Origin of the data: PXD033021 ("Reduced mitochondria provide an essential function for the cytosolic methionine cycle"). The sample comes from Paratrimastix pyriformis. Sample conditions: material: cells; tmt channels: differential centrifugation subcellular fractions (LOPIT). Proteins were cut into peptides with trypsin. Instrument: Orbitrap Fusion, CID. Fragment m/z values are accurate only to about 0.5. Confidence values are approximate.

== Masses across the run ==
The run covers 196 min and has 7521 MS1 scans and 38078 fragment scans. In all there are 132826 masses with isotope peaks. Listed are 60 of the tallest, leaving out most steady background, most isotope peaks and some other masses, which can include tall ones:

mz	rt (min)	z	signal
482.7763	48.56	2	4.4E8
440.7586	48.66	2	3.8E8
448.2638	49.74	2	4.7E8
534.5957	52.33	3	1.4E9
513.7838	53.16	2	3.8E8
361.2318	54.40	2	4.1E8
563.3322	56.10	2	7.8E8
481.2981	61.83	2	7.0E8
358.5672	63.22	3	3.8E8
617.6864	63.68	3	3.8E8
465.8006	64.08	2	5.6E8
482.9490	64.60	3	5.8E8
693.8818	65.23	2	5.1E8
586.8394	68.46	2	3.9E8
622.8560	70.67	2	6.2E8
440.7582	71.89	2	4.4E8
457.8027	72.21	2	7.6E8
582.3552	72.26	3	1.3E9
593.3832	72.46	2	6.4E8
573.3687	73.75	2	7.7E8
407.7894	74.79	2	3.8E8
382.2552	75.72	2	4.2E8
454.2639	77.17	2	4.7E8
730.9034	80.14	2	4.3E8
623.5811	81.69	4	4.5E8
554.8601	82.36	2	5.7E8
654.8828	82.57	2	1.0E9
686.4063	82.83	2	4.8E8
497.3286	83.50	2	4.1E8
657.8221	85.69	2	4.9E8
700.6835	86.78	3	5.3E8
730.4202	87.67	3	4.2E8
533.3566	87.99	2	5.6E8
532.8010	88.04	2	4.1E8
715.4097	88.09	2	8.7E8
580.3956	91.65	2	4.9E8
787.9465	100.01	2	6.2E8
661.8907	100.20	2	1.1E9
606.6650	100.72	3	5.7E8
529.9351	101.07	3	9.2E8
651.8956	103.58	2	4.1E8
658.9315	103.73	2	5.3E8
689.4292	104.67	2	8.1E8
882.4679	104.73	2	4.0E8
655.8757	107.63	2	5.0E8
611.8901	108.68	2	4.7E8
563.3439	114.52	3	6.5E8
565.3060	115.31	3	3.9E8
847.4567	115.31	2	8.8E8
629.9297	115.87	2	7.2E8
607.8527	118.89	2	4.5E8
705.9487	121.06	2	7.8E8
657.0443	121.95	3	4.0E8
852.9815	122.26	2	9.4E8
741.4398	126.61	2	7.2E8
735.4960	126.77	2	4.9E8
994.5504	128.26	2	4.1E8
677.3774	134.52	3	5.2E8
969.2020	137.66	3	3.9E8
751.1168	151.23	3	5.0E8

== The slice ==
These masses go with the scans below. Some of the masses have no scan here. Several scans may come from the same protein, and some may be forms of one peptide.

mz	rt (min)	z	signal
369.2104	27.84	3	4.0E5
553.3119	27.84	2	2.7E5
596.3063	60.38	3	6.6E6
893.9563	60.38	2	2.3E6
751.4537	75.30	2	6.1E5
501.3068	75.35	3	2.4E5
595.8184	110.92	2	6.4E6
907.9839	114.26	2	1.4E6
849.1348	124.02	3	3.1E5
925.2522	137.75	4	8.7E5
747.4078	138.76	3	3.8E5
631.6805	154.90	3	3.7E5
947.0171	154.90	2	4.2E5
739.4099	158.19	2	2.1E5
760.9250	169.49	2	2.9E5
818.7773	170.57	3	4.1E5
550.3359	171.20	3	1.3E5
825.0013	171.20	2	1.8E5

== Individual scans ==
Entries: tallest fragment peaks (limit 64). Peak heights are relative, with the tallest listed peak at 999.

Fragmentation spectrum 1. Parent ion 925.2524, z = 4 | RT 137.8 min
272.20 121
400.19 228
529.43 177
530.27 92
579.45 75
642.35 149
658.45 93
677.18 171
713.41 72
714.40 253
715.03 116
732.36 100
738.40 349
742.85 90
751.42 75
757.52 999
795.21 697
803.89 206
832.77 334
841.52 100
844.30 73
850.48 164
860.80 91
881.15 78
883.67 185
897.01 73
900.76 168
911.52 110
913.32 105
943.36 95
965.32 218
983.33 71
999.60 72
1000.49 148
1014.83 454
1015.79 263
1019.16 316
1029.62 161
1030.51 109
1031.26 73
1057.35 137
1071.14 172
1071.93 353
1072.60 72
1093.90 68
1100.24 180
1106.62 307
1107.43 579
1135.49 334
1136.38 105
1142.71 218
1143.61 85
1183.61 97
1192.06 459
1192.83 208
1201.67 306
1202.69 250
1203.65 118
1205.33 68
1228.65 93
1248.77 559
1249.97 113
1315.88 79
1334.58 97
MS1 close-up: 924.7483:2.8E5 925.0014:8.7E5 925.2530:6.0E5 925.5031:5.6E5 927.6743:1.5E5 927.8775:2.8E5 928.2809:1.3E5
What each peak is:
y2 272.20
y3 400.19
y4 529.43
y5 642.35
y6 713.41
y7 841.52
y9 1029.62
y11 1201.67
y22 3+ 795.21
y29 3+ 999.60
b6 757.52
b10 2+ 579.45
b16 2+ 900.76
b17 2+ 965.32
b18 2+ 1014.83
b19 2+ 1071.14
b20 2+ 1106.62
b21 2+ 1135.49
b25 2+ 1334.58
b22 2+ or y22 2+ 1192.06
y9 isotope 1030.51
y11 isotope 1202.69
Rank 1: [TMT6plex]-AASLQGTSLVVGTDRNEVLAGLLN[Deamidated]GSTQALEQPR isolated at M+2
Reliability: moderate
Lower-ranked matches: [TMT6plex]-AASLQGTSLVVGTDRNEVLAGLLNGSTQ[Deamidated]ALEQPR isolated at M+2 - very weak

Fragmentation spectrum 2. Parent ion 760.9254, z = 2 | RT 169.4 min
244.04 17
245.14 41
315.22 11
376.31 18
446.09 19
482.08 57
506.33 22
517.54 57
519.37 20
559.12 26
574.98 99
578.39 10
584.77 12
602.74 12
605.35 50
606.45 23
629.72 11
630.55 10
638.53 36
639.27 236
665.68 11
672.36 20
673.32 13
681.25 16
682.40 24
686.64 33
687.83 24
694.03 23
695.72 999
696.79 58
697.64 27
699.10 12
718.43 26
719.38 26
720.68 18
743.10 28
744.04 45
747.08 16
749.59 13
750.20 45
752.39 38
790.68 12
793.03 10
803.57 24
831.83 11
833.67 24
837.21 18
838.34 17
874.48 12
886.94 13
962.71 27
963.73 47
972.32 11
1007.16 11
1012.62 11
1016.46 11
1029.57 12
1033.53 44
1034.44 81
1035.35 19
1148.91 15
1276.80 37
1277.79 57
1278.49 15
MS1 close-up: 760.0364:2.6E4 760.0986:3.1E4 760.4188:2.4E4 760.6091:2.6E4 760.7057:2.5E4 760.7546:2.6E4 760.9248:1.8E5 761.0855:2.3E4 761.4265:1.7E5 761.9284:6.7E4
What each peak is:
y2 245.14
y5 559.12
b2 506.33
b3 605.35
b4 718.43
b7 1033.53
b9 1276.80
b3 isotope 606.45
Rank 1: [TMT6plex]-YLVLDEADQLL
Reliability: strong

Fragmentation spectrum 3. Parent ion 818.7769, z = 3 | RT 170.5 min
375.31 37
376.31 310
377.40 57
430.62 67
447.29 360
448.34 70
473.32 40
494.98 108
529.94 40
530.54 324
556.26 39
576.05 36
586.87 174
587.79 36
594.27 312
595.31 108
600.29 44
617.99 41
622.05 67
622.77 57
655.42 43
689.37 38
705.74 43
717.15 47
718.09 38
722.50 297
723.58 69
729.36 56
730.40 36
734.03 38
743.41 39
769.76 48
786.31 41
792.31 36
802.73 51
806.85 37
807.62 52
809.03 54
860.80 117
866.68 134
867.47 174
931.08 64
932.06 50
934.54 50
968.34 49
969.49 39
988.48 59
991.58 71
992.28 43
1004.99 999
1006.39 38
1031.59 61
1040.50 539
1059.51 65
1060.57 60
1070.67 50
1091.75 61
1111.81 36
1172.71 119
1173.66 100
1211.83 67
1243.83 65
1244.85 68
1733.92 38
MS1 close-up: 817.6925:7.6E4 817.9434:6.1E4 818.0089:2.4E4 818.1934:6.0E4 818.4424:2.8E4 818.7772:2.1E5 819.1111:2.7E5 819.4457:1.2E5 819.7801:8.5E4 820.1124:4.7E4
What each peak is:
y1 376.31
y2 447.29
y3 594.27
y4 722.50
y8 1211.83
y11 2+ 734.03
b3 600.29
b4 729.36
b6 988.48
b6 2+ 494.98
b7 1059.51
b7 2+ 530.54
b8 1172.71
b8 2+ 586.87
b9 1243.83
b13 2+ 866.68
b14 2+ 931.08
b15 2+ 1004.99
b16 2+ 1040.50
y1 isotope 377.40
y2 isotope 448.34
y3 isotope 595.31
y4 isotope 723.58
b8 isotope 1173.66
Rank 1: [TMT6plex]-QLEEMQALADQFVQFAK[TMT6plex]
Reliability: very strong

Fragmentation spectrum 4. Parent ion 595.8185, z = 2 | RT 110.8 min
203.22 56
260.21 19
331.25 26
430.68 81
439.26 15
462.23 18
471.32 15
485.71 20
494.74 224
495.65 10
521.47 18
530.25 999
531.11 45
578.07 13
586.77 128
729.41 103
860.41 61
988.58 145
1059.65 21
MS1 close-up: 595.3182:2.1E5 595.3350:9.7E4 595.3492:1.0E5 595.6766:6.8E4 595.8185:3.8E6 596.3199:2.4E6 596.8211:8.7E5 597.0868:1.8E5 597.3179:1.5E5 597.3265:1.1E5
Relative to scan 3, this peptide measures about 1263.69 Da lighter. Shared peaks include that scan's b4, b6 and b7.
What each peak is:
y2 203.22
y3 331.25
y4 462.23
b2 471.32
b4 729.41
b5 860.41
b6 988.58
b7 1059.65
precursor-H2O 2+ 586.77
Rank 1: [TMT6plex]-QLEEMQAL
Reliability: very strong

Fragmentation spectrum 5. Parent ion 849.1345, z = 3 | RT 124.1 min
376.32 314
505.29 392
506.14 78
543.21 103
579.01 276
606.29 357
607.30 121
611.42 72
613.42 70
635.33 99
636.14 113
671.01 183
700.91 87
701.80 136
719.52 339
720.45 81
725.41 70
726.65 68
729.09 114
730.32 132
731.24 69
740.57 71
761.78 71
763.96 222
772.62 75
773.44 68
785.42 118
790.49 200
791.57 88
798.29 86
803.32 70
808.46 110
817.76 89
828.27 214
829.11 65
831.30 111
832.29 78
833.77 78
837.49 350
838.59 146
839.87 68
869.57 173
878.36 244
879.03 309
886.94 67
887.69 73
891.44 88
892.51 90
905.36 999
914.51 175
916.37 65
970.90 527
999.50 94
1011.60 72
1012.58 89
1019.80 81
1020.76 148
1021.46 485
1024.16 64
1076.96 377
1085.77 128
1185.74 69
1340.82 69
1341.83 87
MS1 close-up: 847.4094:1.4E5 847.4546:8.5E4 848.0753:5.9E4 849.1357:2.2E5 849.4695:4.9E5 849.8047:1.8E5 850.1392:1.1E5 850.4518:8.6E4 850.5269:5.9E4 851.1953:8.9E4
What each peak is:
y1 376.32
y2 505.29
y3 606.29
y4 719.52
y5 790.49
y6 891.44
y14 2+ 831.30
b4 613.42
b10 2+ 579.01
b11 2+ 635.33
b12 1340.82
b12 2+ 671.01
b14 2+ 763.96
b15 2+ 828.27
b16 2+ 878.36
b18 2+ 970.90
b19 2+ 1021.46
y5-H2O 772.62
b16-H2O 2+ 869.57
b20 2+ or y20-H2O 2+ 1085.77
y2 isotope 506.14
y3 isotope 607.30
y4 isotope 720.45
y5 isotope 791.57
Rank 1: [TMT6plex]-QAALGQSEAALADAQTALTEK[TMT6plex]
Reliability: very strong

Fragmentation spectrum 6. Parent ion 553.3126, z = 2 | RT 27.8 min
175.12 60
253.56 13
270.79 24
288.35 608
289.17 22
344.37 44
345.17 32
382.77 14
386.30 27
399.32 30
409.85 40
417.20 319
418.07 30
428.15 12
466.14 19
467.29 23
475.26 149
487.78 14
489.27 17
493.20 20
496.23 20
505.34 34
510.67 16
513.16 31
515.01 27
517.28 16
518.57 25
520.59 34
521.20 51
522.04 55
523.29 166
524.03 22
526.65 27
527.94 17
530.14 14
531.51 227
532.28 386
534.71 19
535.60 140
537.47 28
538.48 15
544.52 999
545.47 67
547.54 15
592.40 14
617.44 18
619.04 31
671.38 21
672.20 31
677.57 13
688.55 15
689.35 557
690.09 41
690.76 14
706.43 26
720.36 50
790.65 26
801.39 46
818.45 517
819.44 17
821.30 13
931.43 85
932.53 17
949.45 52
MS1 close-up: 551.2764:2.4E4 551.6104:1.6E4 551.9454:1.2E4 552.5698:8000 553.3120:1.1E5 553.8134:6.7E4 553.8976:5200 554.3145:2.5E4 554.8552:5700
What each peak is:
y1 175.12
y2 288.35
y3 417.20
y4 532.28
y6 720.36
b1 386.30
b4 689.35
b5 818.45
b6 931.43
y3-H2O 399.32
b4-H2O 671.38
b5-NH3 801.39
precursor-H2O 2+ 544.52
y3 isotope 418.07
b5 isotope 819.44
b6 isotope 932.53
Rank 1: [TMT6plex]-RTSDEIR
Reliability: strong

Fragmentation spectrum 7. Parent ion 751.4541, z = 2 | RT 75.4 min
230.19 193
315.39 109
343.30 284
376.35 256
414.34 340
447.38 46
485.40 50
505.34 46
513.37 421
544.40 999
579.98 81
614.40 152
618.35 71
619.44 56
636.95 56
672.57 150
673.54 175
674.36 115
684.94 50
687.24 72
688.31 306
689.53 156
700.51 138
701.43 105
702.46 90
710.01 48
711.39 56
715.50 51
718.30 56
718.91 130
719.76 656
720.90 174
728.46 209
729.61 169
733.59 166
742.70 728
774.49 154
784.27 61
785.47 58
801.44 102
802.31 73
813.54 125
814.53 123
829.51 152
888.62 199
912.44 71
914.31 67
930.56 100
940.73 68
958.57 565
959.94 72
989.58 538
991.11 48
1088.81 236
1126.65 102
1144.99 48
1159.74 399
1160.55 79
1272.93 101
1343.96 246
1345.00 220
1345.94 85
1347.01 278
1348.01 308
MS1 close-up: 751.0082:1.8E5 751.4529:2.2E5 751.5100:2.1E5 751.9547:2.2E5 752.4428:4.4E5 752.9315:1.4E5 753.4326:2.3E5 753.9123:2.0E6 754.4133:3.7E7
What each peak is:
y1 376.35
y2 447.38
y3 544.40
y4 673.54
y5 774.49
y6 888.62
y7 989.58
y9 1159.74
b1 343.30
b2 414.34
b3 513.37
b4 614.40
b5 728.46
b6 829.51
b7 958.57
b9 1126.65
b5-NH3 711.39
a1 315.39
a3 485.40
a5 700.51
a7 930.56
precursor-H2O 2+ 742.70
y9 isotope 1160.55
Rank 1: [TMT6plex]-IAVTNTEPAK[TMT6plex]
Reliability: very strong

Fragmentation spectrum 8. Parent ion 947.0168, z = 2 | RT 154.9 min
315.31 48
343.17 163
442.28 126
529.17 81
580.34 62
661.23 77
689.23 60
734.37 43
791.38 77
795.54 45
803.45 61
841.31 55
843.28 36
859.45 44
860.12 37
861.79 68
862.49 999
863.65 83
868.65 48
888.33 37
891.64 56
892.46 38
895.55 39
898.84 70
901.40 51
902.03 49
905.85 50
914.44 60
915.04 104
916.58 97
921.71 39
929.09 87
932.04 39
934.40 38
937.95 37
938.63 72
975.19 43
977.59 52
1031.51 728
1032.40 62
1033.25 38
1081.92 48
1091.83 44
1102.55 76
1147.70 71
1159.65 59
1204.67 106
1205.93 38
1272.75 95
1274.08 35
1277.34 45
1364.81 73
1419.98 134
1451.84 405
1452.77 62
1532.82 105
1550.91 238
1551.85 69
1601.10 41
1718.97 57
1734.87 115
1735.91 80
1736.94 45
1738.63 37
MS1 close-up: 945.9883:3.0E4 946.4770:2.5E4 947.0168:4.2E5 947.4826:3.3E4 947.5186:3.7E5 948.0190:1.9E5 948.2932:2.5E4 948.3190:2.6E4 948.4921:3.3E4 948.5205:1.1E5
What each peak is:
y5 734.37
y6 791.38
y7 862.49
y8 977.59
y10 1147.70
y11 1204.67
y12 1364.81
y13 1451.84
y14 1550.91
b1 343.17
b2 442.28
b3 529.17
b4 689.23
b6 803.45
b7 916.58
b8 1031.51
b9 1102.55
b10 1159.65
b11 1272.75
b12 1419.98
b13 1532.82
b14 1718.97
a1 315.31
y7 isotope 863.65
b8 isotope 1032.40
y13 isotope 1452.77
y14 isotope 1551.85
Rank 1: [TMT6plex]-LVSC[Carbamidomethyl]GGLDAGLFLWR
Reliability: very strong

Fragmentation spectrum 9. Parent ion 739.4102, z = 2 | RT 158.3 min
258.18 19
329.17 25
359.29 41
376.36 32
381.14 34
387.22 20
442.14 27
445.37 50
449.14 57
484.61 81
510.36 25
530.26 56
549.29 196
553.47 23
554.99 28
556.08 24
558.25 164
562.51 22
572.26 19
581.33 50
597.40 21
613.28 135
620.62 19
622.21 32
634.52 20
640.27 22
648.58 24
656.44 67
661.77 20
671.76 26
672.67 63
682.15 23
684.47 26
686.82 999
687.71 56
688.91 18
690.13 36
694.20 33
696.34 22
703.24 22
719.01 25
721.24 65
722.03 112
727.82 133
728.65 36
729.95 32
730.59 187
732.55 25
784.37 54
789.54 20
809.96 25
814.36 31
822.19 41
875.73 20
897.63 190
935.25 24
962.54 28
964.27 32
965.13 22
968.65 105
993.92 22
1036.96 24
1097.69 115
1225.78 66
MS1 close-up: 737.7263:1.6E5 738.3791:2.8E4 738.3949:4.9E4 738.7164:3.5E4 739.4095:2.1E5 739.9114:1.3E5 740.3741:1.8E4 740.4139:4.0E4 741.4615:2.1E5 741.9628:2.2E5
What each peak is:
y3 381.14
y4 510.36
y5 581.33
b1 359.29
b4 656.44
b6 897.63
b7 968.65
b8 1097.69
b9 1225.78
precursor-H2O 2+ 730.59
Rank 1: [TMT6plex]-ELALQIAEQFS
Reliability: very strong

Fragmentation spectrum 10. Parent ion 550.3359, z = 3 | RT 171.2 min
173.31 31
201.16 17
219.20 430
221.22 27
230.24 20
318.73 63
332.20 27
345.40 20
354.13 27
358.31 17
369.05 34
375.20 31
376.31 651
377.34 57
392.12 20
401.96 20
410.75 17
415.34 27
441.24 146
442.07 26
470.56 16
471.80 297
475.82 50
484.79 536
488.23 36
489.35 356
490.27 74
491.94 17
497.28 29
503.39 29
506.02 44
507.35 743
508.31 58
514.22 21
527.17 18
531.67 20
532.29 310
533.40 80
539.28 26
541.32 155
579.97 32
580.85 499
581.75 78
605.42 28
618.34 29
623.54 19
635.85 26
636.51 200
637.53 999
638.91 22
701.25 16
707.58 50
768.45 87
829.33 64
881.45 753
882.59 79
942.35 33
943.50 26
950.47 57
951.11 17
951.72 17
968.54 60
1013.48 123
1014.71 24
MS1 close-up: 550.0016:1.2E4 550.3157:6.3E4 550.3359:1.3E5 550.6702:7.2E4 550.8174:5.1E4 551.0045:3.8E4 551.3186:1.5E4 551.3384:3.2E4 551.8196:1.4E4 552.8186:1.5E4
What each peak is:
y1 376.31
y2 489.35
y3 636.51
y4 707.58
y7 2+ 532.29
b5 829.33
b5 2+ 415.34
b6 942.35
b6 2+ 471.80
b7 1013.48
b7 2+ 507.35
b8 2+ 580.85
b9 2+ 637.53
y3-H2O 618.34
y1 isotope 377.34
y2 isotope 490.27
Rank 1: [TMT6plex]-ELDEILAFLK[TMT6plex]
Reliability: very strong

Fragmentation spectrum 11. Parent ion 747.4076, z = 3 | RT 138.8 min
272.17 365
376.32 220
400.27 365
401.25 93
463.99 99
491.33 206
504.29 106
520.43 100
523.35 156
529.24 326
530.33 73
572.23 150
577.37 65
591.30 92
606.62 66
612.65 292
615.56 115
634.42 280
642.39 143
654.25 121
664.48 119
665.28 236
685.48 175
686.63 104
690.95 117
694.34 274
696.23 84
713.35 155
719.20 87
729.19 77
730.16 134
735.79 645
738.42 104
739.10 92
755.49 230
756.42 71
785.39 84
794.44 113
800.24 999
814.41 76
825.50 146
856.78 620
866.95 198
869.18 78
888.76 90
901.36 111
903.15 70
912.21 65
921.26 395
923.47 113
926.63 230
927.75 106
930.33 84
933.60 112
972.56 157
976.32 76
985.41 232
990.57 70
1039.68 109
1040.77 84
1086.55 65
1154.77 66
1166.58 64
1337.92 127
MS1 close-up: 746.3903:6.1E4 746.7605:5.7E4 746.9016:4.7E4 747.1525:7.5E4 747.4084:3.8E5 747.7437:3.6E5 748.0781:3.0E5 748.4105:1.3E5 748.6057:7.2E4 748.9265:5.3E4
What each peak is:
y2 272.17
y3 400.27
y4 529.24
y5 642.39
y6 713.35
y10 1086.55
b3 572.23
b4 685.48
b7 926.63
b8 1039.68
b9 1154.77
b10 2+ 606.62
b14 2+ 800.24
b15 2+ 856.78
b16 2+ 921.26
b17 2+ 985.41
b5-H2O 738.42
b13-H2O 2+ 755.49
b16-H2O 2+ 912.21
b17-H2O 2+ 976.32
y3 isotope 401.25
y4 isotope 530.33
b7 isotope 927.75
b8 isotope 1040.77
Rank 1: [TMT6plex]-NEVLAGLLN[Deamidated]GSTQALEQPR
Reliability: strong

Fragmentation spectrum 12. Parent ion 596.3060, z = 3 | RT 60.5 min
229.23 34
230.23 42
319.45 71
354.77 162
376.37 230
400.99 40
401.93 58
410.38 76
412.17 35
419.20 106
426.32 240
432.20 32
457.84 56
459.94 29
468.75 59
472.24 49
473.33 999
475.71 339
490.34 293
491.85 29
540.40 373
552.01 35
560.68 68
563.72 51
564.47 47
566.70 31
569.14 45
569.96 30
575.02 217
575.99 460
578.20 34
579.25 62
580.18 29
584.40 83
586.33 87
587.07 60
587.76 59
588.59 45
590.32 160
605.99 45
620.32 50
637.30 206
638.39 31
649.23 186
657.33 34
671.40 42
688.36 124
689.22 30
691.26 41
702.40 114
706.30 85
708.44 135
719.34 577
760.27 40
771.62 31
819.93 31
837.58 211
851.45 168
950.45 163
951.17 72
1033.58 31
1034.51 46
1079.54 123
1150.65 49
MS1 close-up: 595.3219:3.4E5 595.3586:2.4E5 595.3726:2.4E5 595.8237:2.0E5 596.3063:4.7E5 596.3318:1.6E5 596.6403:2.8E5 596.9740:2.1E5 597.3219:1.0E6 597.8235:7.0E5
What each peak is:
y1 376.37
y2 490.34
y3 637.30
y4 708.44
y4 2+ 354.77
y5 837.58
y5 2+ 419.20
y6 2+ 468.75
b4 688.36
b5 851.45
b5 2+ 426.32
b6 950.45
b6 2+ 475.71
b7 1079.54
b7 2+ 540.40
b8 1150.65
b8 2+ 575.99
b9 2+ 649.23
b10 2+ 706.30
y2-NH3 473.33
y3-NH3 620.32
precursor-H2O 3+ 590.32
y3 isotope 638.39
b4 isotope 689.22
Rank 1: [TMT6plex]-SENQYVEAM[Oxidation]NK[TMT6plex]
Reliability: very strong

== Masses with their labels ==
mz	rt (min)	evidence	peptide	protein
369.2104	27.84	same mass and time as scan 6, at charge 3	[TMT6plex]-RTSDEIR	PUB domain-containing protein (A0ABQ8UED5)
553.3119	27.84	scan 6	[TMT6plex]-RTSDEIR	PUB domain-containing protein (A0ABQ8UED5)
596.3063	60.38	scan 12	[TMT6plex]-SENQYVEAM[Oxidation]NK[TMT6plex]	PUB domain-containing protein (A0ABQ8UED5)
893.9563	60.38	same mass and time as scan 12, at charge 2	[TMT6plex]-SENQYVEAM[Oxidation]NK[TMT6plex]	PUB domain-containing protein (A0ABQ8UED5)
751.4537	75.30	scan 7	[TMT6plex]-IAVTNTEPAK[TMT6plex]	ATP-dependent rRNA helicase RRP3 (A0ABQ8URX5)
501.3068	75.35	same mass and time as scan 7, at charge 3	[TMT6plex]-IAVTNTEPAK[TMT6plex]	ATP-dependent rRNA helicase RRP3 (A0ABQ8URX5)
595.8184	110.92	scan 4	[TMT6plex]-QLEEMQAL	PUB domain-containing protein (A0ABQ8UED5)
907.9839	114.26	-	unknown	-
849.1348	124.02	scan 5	[TMT6plex]-QAALGQSEAALADAQTALTEK[TMT6plex]	ATP-dependent rRNA helicase RRP3 (A0ABQ8URX5)
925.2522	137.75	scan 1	[TMT6plex]-AASLQGTSLVVGTDRNEVLAGLLN[Deamidated]GSTQALEQPR isolated at M+2 (uncertain)	77 kDa echinoderm microtubule-associated protein (A0ABQ8UN04)
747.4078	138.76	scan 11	[TMT6plex]-NEVLAGLLN[Deamidated]GSTQALEQPR	77 kDa echinoderm microtubule-associated protein (A0ABQ8UN04)
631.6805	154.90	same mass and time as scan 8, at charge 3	[TMT6plex]-LVSC[Carbamidomethyl]GGLDAGLFLWR	77 kDa echinoderm microtubule-associated protein (A0ABQ8UN04)
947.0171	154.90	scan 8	[TMT6plex]-LVSC[Carbamidomethyl]GGLDAGLFLWR	77 kDa echinoderm microtubule-associated protein (A0ABQ8UN04)
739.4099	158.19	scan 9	[TMT6plex]-ELALQIAEQFS	ATP-dependent rRNA helicase RRP3 (A0ABQ8URX5)
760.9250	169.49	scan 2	[TMT6plex]-YLVLDEADQLL	ATP-dependent rRNA helicase RRP3 (A0ABQ8URX5)
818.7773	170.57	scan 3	[TMT6plex]-QLEEMQALADQFVQFAK[TMT6plex]	PUB domain-containing protein (A0ABQ8UED5)
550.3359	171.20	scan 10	[TMT6plex]-ELDEILAFLK[TMT6plex]	PUB domain-containing protein (A0ABQ8UED5)
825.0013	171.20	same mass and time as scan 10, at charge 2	[TMT6plex]-ELDEILAFLK[TMT6plex]	PUB domain-containing protein (A0ABQ8UED5)

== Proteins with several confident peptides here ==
- Scans 1, 8 and 11: 3 peptides of 77 kDa echinoderm microtubule-associated protein (PAPYR_3190, A0ABQ8UN04). These scans cover residues 352-385 and 621-635 of its 637 residues.
- Scans 2, 5, 7 and 9: 4 peptides of ATP-dependent rRNA helicase RRP3 (PAPYR_2533, A0ABQ8URX5). These scans cover residues 108-118, 175-185, 1219-1228 and 2202-2222 of its 2872 residues.
- Scans 3, 4, 6, 10 and 12: 5 peptides of PUB domain-containing protein (PAPYR_6778, A0ABQ8UED5). These scans cover residues 12-22, 64-80, 170-176 and 186-195 of its 296 residues.